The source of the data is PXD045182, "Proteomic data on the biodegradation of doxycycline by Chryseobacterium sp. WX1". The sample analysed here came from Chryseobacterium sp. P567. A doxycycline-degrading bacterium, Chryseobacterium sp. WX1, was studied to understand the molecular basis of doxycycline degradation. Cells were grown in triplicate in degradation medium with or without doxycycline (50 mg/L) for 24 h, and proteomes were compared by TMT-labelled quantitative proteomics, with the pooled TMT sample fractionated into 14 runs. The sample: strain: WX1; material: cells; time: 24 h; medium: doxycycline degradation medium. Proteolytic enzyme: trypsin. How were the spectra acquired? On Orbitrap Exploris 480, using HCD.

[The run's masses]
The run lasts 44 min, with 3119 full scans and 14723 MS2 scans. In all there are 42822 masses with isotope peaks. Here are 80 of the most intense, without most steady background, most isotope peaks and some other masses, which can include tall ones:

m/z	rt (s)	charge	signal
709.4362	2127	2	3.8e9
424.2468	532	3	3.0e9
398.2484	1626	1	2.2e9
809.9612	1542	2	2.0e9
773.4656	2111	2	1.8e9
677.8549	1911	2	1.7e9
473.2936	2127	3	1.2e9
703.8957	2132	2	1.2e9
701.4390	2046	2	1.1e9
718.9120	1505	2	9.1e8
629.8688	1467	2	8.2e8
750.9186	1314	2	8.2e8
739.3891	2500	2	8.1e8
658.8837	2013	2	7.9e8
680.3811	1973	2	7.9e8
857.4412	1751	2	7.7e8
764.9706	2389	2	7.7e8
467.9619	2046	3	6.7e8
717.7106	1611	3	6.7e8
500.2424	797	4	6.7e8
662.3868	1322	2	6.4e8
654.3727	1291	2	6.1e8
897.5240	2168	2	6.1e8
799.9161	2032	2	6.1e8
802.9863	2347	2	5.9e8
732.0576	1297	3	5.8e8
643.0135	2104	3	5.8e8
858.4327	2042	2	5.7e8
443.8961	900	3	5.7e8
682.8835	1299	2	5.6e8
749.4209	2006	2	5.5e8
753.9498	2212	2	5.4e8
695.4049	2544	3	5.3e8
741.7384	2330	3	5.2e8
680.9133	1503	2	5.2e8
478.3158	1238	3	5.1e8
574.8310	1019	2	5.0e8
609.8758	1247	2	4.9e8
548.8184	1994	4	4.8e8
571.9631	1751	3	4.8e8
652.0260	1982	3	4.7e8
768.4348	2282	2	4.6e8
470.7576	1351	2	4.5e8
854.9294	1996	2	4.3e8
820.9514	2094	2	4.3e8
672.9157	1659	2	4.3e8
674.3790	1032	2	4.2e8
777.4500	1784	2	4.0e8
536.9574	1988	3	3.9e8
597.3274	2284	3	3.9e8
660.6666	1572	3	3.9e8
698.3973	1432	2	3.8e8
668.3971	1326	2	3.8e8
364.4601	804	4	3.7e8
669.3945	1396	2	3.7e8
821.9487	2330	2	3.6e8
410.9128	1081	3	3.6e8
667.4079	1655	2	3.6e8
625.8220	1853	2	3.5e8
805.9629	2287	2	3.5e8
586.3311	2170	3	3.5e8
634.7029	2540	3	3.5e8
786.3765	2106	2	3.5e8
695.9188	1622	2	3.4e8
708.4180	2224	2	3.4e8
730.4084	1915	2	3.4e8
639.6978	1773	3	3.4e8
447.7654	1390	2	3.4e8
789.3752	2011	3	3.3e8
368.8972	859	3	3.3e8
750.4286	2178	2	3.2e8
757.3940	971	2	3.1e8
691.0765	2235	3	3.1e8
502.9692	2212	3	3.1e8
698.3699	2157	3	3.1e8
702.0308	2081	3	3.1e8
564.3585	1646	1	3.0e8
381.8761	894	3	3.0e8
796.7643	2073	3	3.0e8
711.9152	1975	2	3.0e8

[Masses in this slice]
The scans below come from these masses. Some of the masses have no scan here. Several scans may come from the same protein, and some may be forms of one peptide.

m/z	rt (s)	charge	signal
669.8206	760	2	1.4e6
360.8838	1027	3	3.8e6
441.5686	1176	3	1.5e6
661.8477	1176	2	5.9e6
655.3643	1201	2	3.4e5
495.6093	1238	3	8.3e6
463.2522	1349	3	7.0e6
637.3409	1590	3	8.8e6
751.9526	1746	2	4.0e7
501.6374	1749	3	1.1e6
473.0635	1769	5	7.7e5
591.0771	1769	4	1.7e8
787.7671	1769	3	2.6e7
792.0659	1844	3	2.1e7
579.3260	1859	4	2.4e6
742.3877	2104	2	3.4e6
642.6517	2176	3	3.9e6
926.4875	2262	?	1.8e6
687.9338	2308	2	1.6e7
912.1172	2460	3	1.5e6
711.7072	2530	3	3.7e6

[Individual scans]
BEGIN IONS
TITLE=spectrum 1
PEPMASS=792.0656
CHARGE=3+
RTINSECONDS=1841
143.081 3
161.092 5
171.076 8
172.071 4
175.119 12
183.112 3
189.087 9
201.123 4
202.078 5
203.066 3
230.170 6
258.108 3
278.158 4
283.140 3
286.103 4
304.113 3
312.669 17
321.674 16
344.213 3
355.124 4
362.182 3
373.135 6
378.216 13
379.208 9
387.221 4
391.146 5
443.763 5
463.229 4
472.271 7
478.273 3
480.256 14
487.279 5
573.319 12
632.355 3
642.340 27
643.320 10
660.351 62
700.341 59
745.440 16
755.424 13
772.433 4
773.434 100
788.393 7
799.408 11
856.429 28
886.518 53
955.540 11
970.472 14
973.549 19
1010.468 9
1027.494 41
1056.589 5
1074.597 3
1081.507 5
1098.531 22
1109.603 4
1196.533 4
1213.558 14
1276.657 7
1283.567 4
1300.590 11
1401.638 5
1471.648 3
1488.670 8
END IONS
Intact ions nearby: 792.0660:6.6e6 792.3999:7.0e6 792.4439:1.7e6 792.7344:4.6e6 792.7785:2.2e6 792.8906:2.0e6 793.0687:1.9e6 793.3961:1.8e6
Peptide call: [+229.1629]-NQTSIISTSDAGNGVGYTGFR
ID confidence: 0.99
From: TonB-dependent receptor (EU348_13120, A0A411DNY0, Chryseobacterium indologenes)
Matched peaks: int TS-CO = 161.092, int TS-H2O = 171.076, int GN = 172.071, y1 = 175.119, int SI-H2O = 183.112, int TS = 189.087, int SI = 201.123, int SD = 203.066, tag ion = 230.170, int TSD-H2O = 286.103, int TSD = 304.113, b1 = 344.213, y3-NH3 = 362.182, y3 = 379.208, int STSD = 391.146, y4-NH3 = 463.229, b2 = 472.271, y4 = 480.256, b3 = 573.319, a4 = 632.355, b4-H2O = 642.340, y5 = 643.320, b4 = 660.351, y6 = 700.341, a5 = 745.440, b5-H2O = 755.424, b5 = 773.434, y7 = 799.408, y8 = 856.429, b6 = 886.518, b7-H2O = 955.540, y9 = 970.472, b7 = 973.549, y10-NH3 = 1010.468, y10 = 1027.494, b8-H2O = 1056.589, b8 = 1074.597, y11-NH3 = 1081.507, y11 = 1098.531, y12-NH3 = 1196.533, y12 = 1213.558, b10 = 1276.657, y13-NH3 = 1283.567, y13 = 1300.590, y14 = 1401.638, y15-NH3 = 1471.648, y15 = 1488.670

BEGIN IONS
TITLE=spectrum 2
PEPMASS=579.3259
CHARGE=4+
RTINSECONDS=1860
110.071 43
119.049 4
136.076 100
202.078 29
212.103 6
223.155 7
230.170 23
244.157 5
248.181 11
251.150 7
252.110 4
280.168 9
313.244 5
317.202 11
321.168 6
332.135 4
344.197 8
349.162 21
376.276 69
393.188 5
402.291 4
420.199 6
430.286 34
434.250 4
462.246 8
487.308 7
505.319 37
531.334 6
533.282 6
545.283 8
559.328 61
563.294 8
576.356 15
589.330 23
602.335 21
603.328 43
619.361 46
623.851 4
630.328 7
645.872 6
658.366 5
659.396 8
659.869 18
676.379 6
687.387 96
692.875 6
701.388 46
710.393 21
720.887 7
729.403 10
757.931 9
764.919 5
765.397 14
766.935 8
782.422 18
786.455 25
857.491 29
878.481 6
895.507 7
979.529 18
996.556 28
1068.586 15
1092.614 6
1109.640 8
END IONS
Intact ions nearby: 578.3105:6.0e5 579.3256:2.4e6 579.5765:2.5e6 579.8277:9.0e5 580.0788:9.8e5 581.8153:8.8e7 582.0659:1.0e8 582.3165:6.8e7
Peptide call: [+229.1629]-SIEQVAPNHITLYNEK[+229.1629]
ID confidence: 0.99
From: Cation/H(+) antiporter (EU348_16110, A0A411DUA2, Chryseobacterium indologenes)
Matched peaks: H immonium = 110.071, Y immonium = 136.076, int PN = 212.103, int HI-CO = 223.155, tag ion = 230.170, y2-H2O²⁺ = 244.157, int HI = 251.150, int NH = 252.110, b1 = 317.202, int PNH = 349.162, y1 = 376.276, a2 = 402.291, int APNH = 420.199, b2 = 430.286, int PNHI = 462.246, y2-H2O = 487.308, y2 = 505.319, a3 = 531.334, b3 = 559.328, int PNHIT = 563.294, y3-NH3 = 602.335, b9²⁺ = 603.328, y3 = 619.361, y8²⁺ = 623.851, a4 = 659.396, b10²⁺ = 659.869, int PNHITL = 676.379, b4 = 687.387, b11-H2O²⁺ = 701.388, b11²⁺ = 710.393, y10-NH3²⁺ = 720.887, y10²⁺ = 729.403, b12-H2O²⁺ = 757.931, y11²⁺ = 764.919, y4-NH3 = 765.397, b12²⁺ = 766.935, y4 = 782.422, b5 = 786.455, b6 = 857.491, y13²⁺ = 878.481, y5 = 895.507, y6-NH3 = 979.529, y6 = 996.556, b8 = 1068.586, y7-NH3 = 1092.614, y7 = 1109.640

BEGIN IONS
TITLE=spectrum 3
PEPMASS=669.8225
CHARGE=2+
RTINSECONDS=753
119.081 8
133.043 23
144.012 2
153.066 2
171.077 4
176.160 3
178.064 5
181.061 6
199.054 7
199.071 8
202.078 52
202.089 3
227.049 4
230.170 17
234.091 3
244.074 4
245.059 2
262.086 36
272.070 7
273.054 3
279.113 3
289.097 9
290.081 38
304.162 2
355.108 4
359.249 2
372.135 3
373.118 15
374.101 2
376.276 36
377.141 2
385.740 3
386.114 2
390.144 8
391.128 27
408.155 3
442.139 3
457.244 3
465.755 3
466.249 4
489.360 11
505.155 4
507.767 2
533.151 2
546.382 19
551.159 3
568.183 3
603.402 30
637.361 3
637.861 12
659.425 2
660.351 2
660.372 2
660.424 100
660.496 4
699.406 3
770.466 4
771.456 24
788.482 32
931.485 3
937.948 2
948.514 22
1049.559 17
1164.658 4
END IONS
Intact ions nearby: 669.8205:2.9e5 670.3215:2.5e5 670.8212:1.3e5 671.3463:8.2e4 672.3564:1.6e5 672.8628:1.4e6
Peptide call: C[+57.0215]ETC[+57.0215]QGGGLK[+229.1629]
ID confidence: 0.99
From: UvrABC system protein A (uvrA, A0A411DID4, Chryseobacterium indologenes)
Matched peaks: a1 = 133.043, tag ion = 230.170, a2 = 262.086, b2-H2O = 272.070, int C[+57.0215]Q = 289.097, b2 = 290.081, y1-NH3 = 359.249, int TC[+57.0215]Q-H2O = 372.135, b3-H2O = 373.118, y1 = 376.276, int TC[+57.0215]Q = 390.144, b3 = 391.128, y7-NH3²⁺ = 466.249, y2 = 489.360, b4-H2O = 533.151, y3 = 546.382, b4 = 551.159, y4 = 603.402, y5 = 660.424, y6-NH3 = 771.456, y6 = 788.482, y7-NH3 = 931.485, y7 = 948.514, y8 = 1049.559

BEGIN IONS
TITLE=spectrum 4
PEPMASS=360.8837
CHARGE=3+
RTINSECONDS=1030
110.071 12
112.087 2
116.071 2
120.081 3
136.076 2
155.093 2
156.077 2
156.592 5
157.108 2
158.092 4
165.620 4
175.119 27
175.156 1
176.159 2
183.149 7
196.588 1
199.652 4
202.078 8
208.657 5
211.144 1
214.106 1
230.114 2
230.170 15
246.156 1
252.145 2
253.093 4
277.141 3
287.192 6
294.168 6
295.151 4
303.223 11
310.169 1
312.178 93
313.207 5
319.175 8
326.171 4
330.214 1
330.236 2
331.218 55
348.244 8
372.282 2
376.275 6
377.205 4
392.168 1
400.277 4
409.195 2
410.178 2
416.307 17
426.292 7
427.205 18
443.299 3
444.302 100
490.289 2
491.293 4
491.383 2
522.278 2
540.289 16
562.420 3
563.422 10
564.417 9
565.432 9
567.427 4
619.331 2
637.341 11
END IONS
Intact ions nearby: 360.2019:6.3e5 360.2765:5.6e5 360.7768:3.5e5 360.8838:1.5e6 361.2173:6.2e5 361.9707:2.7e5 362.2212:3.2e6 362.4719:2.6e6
Peptide call: [+229.1629]-TIPLDHR
ID confidence: 0.99
From: Ribonuclease Z (rnz, A0AAD0Z3C1, Chryseobacterium indologenes)
Matched peaks: H immonium = 110.071, R-NH3 immonium = 112.087, y2²⁺ = 156.592, y1-H2O = 157.108, y1-NH3 = 158.092, y1 = 175.119, int IP-CO = 183.149, int IP = 211.144, y3²⁺ = 214.106, tag ion = 230.170, int DH = 253.093, y2-H2O = 294.168, y2-NH3 = 295.151, a1 = 303.223, y5-H2O²⁺ = 310.169, y2 = 312.178, y5²⁺ = 319.175, int PLD = 326.171, b1 = 331.218, y3-H2O = 409.195, y3-NH3 = 410.178, a2 = 416.307, b2-H2O = 426.292, y3 = 427.205, b2 = 444.302, y4-H2O = 522.278, y4 = 540.289, y5-H2O = 619.331, y5 = 637.341

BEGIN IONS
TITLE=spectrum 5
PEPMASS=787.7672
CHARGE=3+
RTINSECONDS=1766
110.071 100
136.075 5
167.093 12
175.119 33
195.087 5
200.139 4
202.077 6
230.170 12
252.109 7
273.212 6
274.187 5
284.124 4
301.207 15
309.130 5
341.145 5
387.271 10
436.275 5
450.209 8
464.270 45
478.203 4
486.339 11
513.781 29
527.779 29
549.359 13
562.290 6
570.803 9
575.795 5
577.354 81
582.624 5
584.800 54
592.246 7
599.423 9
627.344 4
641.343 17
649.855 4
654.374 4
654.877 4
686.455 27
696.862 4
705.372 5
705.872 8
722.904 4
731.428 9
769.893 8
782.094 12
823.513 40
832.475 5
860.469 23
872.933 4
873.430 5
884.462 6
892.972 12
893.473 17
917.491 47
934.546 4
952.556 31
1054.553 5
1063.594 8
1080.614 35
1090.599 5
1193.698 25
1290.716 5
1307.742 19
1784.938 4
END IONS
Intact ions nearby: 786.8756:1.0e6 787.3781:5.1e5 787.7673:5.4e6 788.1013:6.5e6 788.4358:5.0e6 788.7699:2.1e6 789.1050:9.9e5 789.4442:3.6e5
Peptide call: [+229.1629]-AYIPGEGHNLQEHSIVLVR
ID confidence: 0.99
From: Small ribosomal subunit protein uS12 (rpsL, A0A0N1KSB0, Chryseobacterium indologenes)
Matched peaks: H immonium = 110.071, Y immonium = 136.075, int GH-CO = 167.093, y1 = 175.119, int GH = 195.087, tag ion = 230.170, int HN = 252.109, a1 = 273.212, y2 = 274.187, int PGE = 284.124, b1 = 301.207, int GHN = 309.130, int PGEG = 341.145, y3 = 387.271, a2 = 436.275, b2 = 464.270, int PGEGH = 478.203, y4 = 486.339, b8²⁺ = 527.779, a3 = 549.359, b9-H2O²⁺ = 575.795, b3 = 577.354, b9²⁺ = 584.800, int PGEGHN = 592.246, y5 = 599.423, b10²⁺ = 641.343, y11²⁺ = 654.374, y11²⁺+i = 654.877, y6 = 686.455, b11-NH3²⁺ = 696.862, b11²⁺ = 705.372, b11²⁺+i = 705.872, y12²⁺ = 722.904, b5 = 731.428, b12²⁺ = 769.893, p-NH3³⁺ = 782.094, y7 = 823.513, a6 = 832.475, b6 = 860.469, b14-H2O²⁺ = 872.933, b14-NH3²⁺ = 873.430, y16-NH3²⁺ = 884.462, y16²⁺ = 892.972, y16²⁺+i = 893.473, b7 = 917.491, y8-H2O = 934.546, y8 = 952.556, b8 = 1054.553, y9-NH3 = 1063.594, y9 = 1080.614, y10 = 1193.698, y11-NH3 = 1290.716, y11 = 1307.742, y16 = 1784.938

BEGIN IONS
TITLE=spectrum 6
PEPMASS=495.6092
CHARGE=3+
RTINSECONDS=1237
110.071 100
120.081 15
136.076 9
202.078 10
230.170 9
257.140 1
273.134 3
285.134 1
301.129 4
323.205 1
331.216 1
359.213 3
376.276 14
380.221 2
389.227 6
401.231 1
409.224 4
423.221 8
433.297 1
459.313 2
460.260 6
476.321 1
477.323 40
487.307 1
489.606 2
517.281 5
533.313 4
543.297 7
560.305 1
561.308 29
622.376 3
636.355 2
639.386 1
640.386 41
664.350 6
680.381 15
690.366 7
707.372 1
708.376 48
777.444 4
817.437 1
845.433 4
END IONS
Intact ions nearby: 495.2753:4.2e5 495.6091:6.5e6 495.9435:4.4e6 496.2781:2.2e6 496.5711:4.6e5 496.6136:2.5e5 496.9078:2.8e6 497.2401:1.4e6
Peptide call: [+229.1629]-ETTFHYTK[+229.1629]
ID confidence: 0.99
From: TonB-dependent receptor (EU348_13120, A0A411DNY0, Chryseobacterium indologenes)
Matched peaks: H immonium = 110.071, F immonium = 120.081, Y immonium = 136.076, tag ion = 230.170, int FH-CO = 257.140, int HY-CO = 273.134, int FH = 285.134, int HY = 301.129, a1 = 331.216, b1 = 359.213, y1 = 376.276, y4-H2O²⁺ = 380.221, y4²⁺ = 389.227, b5²⁺ = 423.221, y2-H2O = 459.313, b2 = 460.260, y2 = 477.323, p-H2O³⁺ = 489.606, a3 = 533.313, b3-H2O = 543.297, b3 = 561.308, y3-H2O = 622.376, y3 = 640.386, a4 = 680.381, b4-H2O = 690.366, b4 = 708.376, y4 = 777.444, a5 = 817.437, b5 = 845.433

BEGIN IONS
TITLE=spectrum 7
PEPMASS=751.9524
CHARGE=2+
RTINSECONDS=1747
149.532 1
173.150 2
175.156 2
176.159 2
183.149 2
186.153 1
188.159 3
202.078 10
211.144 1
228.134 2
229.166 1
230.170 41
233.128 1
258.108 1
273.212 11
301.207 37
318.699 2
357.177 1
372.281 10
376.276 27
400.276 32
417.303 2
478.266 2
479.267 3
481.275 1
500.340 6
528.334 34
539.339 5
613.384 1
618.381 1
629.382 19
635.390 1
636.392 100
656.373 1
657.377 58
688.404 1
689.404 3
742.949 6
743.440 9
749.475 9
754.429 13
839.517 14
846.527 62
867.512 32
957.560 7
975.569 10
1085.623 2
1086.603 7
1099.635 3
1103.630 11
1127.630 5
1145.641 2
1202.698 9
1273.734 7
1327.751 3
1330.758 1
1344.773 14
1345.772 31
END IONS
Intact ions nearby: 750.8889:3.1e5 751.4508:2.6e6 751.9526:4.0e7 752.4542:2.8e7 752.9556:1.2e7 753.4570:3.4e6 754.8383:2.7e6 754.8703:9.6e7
Peptide call: [+229.1629]-AVQEPLPYK[+229.1629]
ID confidence: 0.99
From: UvrABC system protein A (uvrA, A0A411DID4, Chryseobacterium indologenes)
Matched peaks: int PL-CO = 183.149, int PL = 211.144, int VQ = 228.134, tag ion = 230.170, int QE = 258.108, a1 = 273.212, b1 = 301.207, int VQE = 357.177, a2 = 372.281, y1 = 376.276, b2 = 400.276, a3 = 500.340, b3 = 528.334, y2 = 539.339, y3-H2O = 618.381, a4 = 629.382, y3 = 636.392, b4 = 657.377, p-H2O²⁺ = 742.949, p-NH3²⁺ = 743.440, y4 = 749.475, b5 = 754.429, a6 = 839.517, y5 = 846.527, b6 = 867.512, y6-H2O = 957.560, y6 = 975.569, y7-H2O = 1085.623, y7-NH3 = 1086.603, a8 = 1099.635, y7 = 1103.630, b8 = 1127.630, y8 = 1202.698

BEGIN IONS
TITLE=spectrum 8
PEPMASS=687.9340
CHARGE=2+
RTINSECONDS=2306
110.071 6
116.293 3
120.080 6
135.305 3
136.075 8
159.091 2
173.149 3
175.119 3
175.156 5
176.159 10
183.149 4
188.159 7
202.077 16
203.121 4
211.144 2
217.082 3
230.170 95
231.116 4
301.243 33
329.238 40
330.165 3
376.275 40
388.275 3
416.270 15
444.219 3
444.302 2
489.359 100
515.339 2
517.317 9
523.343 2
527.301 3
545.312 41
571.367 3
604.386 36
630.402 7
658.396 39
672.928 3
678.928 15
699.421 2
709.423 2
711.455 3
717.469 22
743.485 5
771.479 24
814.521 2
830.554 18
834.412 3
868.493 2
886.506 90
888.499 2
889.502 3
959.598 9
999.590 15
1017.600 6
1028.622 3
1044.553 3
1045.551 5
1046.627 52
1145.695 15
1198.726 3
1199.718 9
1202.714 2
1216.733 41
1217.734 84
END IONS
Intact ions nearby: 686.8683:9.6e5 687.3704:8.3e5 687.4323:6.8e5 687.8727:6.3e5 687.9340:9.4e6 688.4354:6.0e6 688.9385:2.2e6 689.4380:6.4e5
Peptide call: [+229.1629]-VSELIDLK[+229.1629]
ID confidence: 0.99
From: Tyrosine recombinase XerC (xerD, A0A1Z3W5S1, Chryseobacterium indologenes)
Matched peaks: int SE = 217.082, tag ion = 230.170, a1 = 301.243, b1 = 329.238, int SEL = 330.165, y1 = 376.275, a2 = 388.275, b2 = 416.270, y2 = 489.359, a3 = 517.317, b3-H2O = 527.301, b3 = 545.312, y3 = 604.386, a4 = 630.402, b4 = 658.396, p-H2O²⁺ = 678.928, y4 = 717.469, a5 = 743.485, b5 = 771.479, y5 = 830.554, b6-H2O = 868.493, b6 = 886.506, y6 = 959.598, b7 = 999.590, y7-H2O = 1028.622, y7 = 1046.627

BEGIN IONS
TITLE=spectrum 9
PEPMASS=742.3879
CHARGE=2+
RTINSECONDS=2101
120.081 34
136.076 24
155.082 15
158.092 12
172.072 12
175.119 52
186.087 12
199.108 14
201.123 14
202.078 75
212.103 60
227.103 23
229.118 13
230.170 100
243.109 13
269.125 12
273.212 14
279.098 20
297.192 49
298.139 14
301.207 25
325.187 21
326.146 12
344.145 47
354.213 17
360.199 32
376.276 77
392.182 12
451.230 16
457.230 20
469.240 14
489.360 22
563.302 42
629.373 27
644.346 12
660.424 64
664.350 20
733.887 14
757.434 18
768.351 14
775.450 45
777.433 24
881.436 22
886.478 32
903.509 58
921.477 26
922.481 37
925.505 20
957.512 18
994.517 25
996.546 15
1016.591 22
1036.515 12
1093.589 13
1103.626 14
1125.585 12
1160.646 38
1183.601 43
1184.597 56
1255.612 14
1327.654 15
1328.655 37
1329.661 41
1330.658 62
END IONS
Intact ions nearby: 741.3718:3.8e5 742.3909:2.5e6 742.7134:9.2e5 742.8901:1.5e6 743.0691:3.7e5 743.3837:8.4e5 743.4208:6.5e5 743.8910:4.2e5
Peptide call: [+229.1629]-AFDTIFAEGQR
ID confidence: 0.99
From: UvrABC system protein A (uvrA, A0A411DID4, Chryseobacterium indologenes)
Matched peaks: F immonium = 120.081, y1-NH3 = 158.092, y1 = 175.119, tag ion = 230.170, a1 = 273.212, b1 = 301.207, y3 = 360.199, b3 = 563.302, b4 = 664.350, b5 = 777.433, y8 = 921.477

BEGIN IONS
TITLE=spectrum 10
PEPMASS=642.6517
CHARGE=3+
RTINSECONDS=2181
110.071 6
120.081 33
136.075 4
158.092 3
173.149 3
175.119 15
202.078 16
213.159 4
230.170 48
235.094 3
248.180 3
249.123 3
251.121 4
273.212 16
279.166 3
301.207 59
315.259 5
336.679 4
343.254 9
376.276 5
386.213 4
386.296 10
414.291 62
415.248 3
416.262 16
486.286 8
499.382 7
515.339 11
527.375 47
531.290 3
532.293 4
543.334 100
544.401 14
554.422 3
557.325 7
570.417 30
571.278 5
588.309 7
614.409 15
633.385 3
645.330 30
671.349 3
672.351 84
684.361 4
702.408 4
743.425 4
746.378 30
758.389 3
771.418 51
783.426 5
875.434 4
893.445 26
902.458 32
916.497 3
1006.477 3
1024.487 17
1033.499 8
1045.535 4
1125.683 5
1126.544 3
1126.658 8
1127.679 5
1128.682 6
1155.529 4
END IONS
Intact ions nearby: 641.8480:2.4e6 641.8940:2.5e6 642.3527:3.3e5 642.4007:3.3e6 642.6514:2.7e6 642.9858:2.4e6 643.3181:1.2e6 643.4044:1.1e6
Peptide call: [+229.1629]-ANAADVMMFTGGDQLR
ID confidence: 0.99
From: Cyanophycinase (EU348_15955, A0A411DQF2, Chryseobacterium indologenes)
Matched peaks: F immonium = 120.081, y1-NH3 = 158.092, y1 = 175.119, tag ion = 230.170, int FT = 249.123, a1 = 273.212, b1 = 301.207, b2 = 415.248, y3 = 416.262, b3 = 486.286, y4 = 531.290, b4 = 557.325, y5-NH3 = 571.278, y5 = 588.309, y6 = 645.330, b5 = 672.351, a6 = 743.425, y7 = 746.378, b6 = 771.418, y8-H2O = 875.434, y8 = 893.445, b7 = 902.458, y9-H2O = 1006.477, y9 = 1024.487, b8 = 1033.499, y10 = 1155.529

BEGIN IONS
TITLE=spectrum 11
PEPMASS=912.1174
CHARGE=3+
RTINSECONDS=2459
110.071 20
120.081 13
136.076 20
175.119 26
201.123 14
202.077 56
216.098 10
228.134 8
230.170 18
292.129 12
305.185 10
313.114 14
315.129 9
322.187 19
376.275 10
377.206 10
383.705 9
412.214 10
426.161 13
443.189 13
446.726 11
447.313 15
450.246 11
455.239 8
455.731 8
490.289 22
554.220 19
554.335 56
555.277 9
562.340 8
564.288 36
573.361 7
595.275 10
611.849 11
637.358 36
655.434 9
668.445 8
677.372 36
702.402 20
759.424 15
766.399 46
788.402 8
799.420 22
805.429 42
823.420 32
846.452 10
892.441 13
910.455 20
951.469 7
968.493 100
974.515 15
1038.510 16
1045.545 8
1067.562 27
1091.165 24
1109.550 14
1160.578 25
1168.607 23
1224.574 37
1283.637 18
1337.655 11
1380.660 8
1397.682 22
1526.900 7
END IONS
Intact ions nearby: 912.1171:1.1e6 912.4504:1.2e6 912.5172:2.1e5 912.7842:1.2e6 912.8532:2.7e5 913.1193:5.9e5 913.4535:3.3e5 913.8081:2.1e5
Peptide call: [+229.1629]-M[+15.9949]LFEGSQADLNDTVYQLNQFR
ID confidence: 0.99
From: Uncharacterized protein (EU348_19125, A0A411DS15, Chryseobacterium indologenes)
Matched peaks: F immonium = 120.081, Y immonium = 136.076, y1 = 175.119, int TV = 201.123, int SQ = 216.098, int LN = 228.134, tag ion = 230.170, int YQ = 292.129, int QAD = 315.129, y2 = 322.187, b1 = 377.206, y3 = 450.246, b2 = 490.289, y4 = 564.288, b3-CH4SO = 573.361, b3 = 637.358, y5 = 677.372, b4-CH4SO = 702.402, b5-CH4SO = 759.424, b4 = 766.399, y6-NH3 = 788.402, y6 = 805.429, b5 = 823.420, b6-CH4SO = 846.452, b6-H2O = 892.441, b6 = 910.455, y7-NH3 = 951.469, y7 = 968.493, b7-CH4SO = 974.515, b7 = 1038.510, b8-CH4SO = 1045.545, y8 = 1067.562, b8 = 1109.550, b9-CH4SO = 1160.578, y9 = 1168.607, b9 = 1224.574, y10 = 1283.637, b10 = 1337.655, y11-NH3 = 1380.660, y11 = 1397.682

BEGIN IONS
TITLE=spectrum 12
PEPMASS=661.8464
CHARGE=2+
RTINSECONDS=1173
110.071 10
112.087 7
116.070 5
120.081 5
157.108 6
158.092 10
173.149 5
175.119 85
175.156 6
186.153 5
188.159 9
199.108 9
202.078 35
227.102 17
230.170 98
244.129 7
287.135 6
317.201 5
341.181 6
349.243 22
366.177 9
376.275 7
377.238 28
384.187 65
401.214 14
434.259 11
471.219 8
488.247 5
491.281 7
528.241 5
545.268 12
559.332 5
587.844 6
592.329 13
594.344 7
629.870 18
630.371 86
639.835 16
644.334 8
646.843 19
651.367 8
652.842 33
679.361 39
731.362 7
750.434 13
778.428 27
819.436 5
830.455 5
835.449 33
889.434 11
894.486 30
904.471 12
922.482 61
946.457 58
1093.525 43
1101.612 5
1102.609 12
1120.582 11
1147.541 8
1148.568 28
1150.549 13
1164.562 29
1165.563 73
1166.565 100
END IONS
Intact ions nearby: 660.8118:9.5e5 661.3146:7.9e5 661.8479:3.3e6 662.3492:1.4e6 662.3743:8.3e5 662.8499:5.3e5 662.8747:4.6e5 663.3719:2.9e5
Peptide call: [+229.1629]-FGGTSVGSPER
ID confidence: 0.99
From: Aspartokinase (EU348_16400, A0A411DQQ9, Chryseobacterium indologenes)
Matched peaks: R-NH3 immonium = 112.087, F immonium = 120.081, y1-H2O = 157.108, y1-NH3 = 158.092, y1 = 175.119, int PE-CO = 199.108, int PE = 227.102, tag ion = 230.170, int SVG = 244.129, y2-NH3 = 287.135, int VGSP = 341.181, a1 = 349.243, b1 = 377.238, y3-NH3 = 384.187, y3 = 401.214, b2 = 434.259, y4-NH3 = 471.219, y4 = 488.247, b3 = 491.281, y5-NH3 = 528.241, y5 = 545.268, b4 = 592.329, y6 = 644.334, a5 = 651.367, p-H2O²⁺ = 652.842, b5 = 679.361, y7 = 731.362, a6 = 750.434, b6 = 778.428, b7 = 835.449, y9 = 889.434, a8 = 894.486, b8-H2O = 904.471, b8 = 922.482, y10 = 946.457, a10 = 1120.582, b10 = 1148.568

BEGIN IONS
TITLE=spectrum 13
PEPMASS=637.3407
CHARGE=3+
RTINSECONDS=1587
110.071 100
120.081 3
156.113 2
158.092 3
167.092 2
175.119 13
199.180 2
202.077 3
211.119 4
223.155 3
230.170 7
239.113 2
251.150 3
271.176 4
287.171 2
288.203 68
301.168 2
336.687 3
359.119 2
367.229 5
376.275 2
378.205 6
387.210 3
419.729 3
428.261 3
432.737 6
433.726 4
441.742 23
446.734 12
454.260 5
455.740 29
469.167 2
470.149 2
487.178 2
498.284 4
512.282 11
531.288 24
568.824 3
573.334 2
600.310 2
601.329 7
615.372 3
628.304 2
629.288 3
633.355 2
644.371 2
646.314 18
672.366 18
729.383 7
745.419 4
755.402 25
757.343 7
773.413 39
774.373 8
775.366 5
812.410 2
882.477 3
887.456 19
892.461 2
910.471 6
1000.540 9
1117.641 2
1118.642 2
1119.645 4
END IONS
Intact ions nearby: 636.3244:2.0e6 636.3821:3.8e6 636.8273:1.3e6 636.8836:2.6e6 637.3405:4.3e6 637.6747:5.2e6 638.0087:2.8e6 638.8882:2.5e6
Peptide call: [+229.1629]-HSFATHLLQN[+0.9840]GADLR
ID confidence: 0.99
From: Tyrosine recombinase XerC (xerD, A0A1Z3W5S1, Chryseobacterium indologenes)
Matched peaks: H immonium = 110.071, F immonium = 120.081, y1-NH3 = 158.092, y1 = 175.119, int TH-CO = 211.119, int HL-CO = 223.155, tag ion = 230.170, int TH = 239.113, int HL = 251.150, y2-NH3 = 271.176, y2 = 288.203, b3²⁺ = 301.168, b4²⁺ = 336.687, int N[+0.9840]GAD = 359.119, b1 = 367.229, b5-H2O²⁺ = 378.205, b5²⁺ = 387.210, b6-H2O²⁺ = 446.734, b2 = 454.260, b6²⁺ = 455.740, b7²⁺ = 512.282, y5 = 531.288, b8²⁺ = 568.824, a3 = 573.334, b3 = 601.329, y6-H2O = 628.304, y6-NH3 = 629.288, a4 = 644.371, y6 = 646.314, b4 = 672.366, a5 = 745.419, b5-H2O = 755.402, y7-NH3 = 757.343, b5 = 773.413, y7 = 774.373, a6 = 882.477, y8 = 887.456, b6-H2O = 892.461, b6 = 910.471, y9 = 1000.540

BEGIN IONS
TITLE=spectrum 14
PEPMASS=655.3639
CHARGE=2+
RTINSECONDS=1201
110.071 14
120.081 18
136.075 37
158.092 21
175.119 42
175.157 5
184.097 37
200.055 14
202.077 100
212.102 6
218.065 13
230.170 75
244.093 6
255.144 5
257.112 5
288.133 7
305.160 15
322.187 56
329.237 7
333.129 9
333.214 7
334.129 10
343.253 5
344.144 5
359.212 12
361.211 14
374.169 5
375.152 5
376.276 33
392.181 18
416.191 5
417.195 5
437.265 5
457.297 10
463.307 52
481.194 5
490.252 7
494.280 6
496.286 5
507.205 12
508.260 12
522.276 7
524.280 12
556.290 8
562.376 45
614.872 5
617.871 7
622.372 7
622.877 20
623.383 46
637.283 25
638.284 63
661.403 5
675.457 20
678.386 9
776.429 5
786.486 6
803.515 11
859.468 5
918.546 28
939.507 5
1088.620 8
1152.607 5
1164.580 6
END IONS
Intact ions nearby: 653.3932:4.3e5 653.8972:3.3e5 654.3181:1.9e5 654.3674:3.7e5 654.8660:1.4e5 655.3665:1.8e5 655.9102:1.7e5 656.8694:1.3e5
Peptide call: no reliable match

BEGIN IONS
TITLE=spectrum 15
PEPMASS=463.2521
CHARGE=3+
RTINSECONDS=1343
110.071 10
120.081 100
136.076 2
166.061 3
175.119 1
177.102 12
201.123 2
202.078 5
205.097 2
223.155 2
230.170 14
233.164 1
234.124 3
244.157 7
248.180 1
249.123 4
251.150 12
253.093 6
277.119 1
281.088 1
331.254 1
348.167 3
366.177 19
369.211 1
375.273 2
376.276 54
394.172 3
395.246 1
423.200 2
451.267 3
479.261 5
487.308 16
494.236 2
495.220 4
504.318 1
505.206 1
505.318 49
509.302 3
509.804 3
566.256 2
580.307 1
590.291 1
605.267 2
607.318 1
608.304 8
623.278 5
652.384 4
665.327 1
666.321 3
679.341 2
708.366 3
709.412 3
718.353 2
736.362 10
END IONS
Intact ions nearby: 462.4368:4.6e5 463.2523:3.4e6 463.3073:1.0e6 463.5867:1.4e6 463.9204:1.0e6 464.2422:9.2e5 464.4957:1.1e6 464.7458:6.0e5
Peptide call: LHDIEAGFEK[+229.1629]
ID confidence: 0.99
From: TonB-dependent receptor (EU348_13120, A0A411DNY0, Chryseobacterium indologenes)
Matched peaks: H immonium = 110.071, F immonium = 120.081, int GF-CO = 177.102, int GF = 205.097, a2 = 223.155, tag ion = 230.170, y2-H2O²⁺ = 244.157, int FE-CO = 249.123, b2 = 251.150, int HD = 253.093, int FE = 277.119, b3-H2O = 348.167, b3 = 366.177, y1 = 376.276, a4 = 451.267, b4 = 479.261, y2-H2O = 487.308, int HDIE = 495.220, y2 = 505.318, a5 = 580.307, b5-H2O = 590.291, b5 = 608.304, y3 = 652.384, b6 = 679.341, a7 = 708.366, y4 = 709.412, b7-H2O = 718.353, b7 = 736.362

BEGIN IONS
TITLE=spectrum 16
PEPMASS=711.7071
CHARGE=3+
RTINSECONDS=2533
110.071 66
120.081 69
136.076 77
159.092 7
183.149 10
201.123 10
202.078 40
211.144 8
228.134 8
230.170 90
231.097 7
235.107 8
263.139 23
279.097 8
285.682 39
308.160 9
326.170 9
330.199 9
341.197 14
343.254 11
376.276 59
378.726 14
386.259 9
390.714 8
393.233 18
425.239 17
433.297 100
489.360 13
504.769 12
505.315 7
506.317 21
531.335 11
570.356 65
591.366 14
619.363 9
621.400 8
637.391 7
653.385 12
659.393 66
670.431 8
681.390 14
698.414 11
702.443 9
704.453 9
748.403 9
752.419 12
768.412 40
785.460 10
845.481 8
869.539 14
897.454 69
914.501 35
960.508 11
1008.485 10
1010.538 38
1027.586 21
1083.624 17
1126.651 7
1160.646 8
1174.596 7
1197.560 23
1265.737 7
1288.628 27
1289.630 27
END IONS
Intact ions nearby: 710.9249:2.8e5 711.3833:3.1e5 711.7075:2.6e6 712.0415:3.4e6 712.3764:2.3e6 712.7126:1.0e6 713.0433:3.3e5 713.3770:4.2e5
Peptide call: [+229.1629]-YIFDELYDFQHGK[+229.1629]
ID confidence: 0.99
From: Adenosine kinase (EU348_09925, A0A411DMC6, Chryseobacterium indologenes)
Matched peaks: H immonium = 110.071, F immonium = 120.081, Y immonium = 136.076, tag ion = 230.170, int YD = 279.097, y3²⁺ = 285.682, y4-NH3²⁺ = 341.197, y1 = 376.276, b1 = 393.233, y2 = 433.297, b2 = 506.317, y3 = 570.356, b3 = 653.385, y4-NH3 = 681.390, y4 = 698.414, b4 = 768.412, y5 = 845.481, b5 = 897.454, y6 = 960.508, b6 = 1010.538, b8 = 1288.628, b8+i = 1289.630

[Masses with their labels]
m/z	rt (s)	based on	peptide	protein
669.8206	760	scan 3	C[+57.0215]ETC[+57.0215]QGGGLK[+229.1629]	uvrA
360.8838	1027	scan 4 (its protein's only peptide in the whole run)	[+229.1629]-TIPLDHR	rnz (rests on one peptide)
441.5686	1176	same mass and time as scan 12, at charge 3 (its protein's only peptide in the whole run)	[+229.1629]-FGGTSVGSPER	Aspartokinase (A0A411DQQ9) (rests on one peptide)
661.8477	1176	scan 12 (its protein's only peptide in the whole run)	[+229.1629]-FGGTSVGSPER	Aspartokinase (A0A411DQQ9) (rests on one peptide)
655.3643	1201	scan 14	no label	-
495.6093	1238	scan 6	[+229.1629]-ETTFHYTK[+229.1629]	TonB-dependent receptor (A0A411DNY0)
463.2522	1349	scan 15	LHDIEAGFEK[+229.1629]	TonB-dependent receptor (A0A411DNY0)
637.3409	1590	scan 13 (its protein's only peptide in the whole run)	[+229.1629]-HSFATHLLQN[+0.9840]GADLR	xerD (rests on one peptide)
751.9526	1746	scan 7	[+229.1629]-AVQEPLPYK[+229.1629]	uvrA
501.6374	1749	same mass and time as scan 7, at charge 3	[+229.1629]-AVQEPLPYK[+229.1629]	uvrA
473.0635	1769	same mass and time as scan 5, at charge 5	[+229.1629]-AYIPGEGHNLQEHSIVLVR	rpsL
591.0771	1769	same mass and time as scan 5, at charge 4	[+229.1629]-AYIPGEGHNLQEHSIVLVR	rpsL
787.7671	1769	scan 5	[+229.1629]-AYIPGEGHNLQEHSIVLVR	rpsL
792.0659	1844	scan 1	[+229.1629]-NQTSIISTSDAGNGVGYTGFR	TonB-dependent receptor (A0A411DNY0)
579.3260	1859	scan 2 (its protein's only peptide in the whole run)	[+229.1629]-SIEQVAPNHITLYNEK[+229.1629]	Cation/H(+) antiporter (A0A411DUA2) (rests on one peptide)
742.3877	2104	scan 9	[+229.1629]-AFDTIFAEGQR	uvrA
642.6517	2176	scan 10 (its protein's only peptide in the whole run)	[+229.1629]-ANAADVMMFTGGDQLR	Cyanophycinase (A0A411DQF2) (rests on one peptide)
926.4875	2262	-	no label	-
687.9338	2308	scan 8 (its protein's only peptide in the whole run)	[+229.1629]-VSELIDLK[+229.1629]	xerD (rests on one peptide)
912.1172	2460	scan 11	[+229.1629]-M[+15.9949]LFEGSQADLNDTVYQLNQFR	Uncharacterized protein (A0A411DS15)
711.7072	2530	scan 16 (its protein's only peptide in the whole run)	[+229.1629]-YIFDELYDFQHGK[+229.1629]	Adenosine kinase (A0A411DMC6) (rests on one peptide)

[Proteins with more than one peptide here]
- Scans 1, 6 and 15: 3 peptides of TonB-dependent receptor (EU348_13120, A0A411DNY0, Chryseobacterium indologenes). These scans cover residues 67-87, 301-308 and 498-507 of its 705 residues.
- Scans 3, 7 and 9: 3 peptides of UvrABC system protein A (uvrA, A0A411DID4, Chryseobacterium indologenes). These scans cover residues 45-55, 668-676 and 742-751 of its 943 residues.
- Scans 8 and 13: 2 peptides of Tyrosine recombinase XerC (xerD, A0A1Z3W5S1, Chryseobacterium indologenes). These scans cover residues 150-157 and 249-263 of its 304 residues.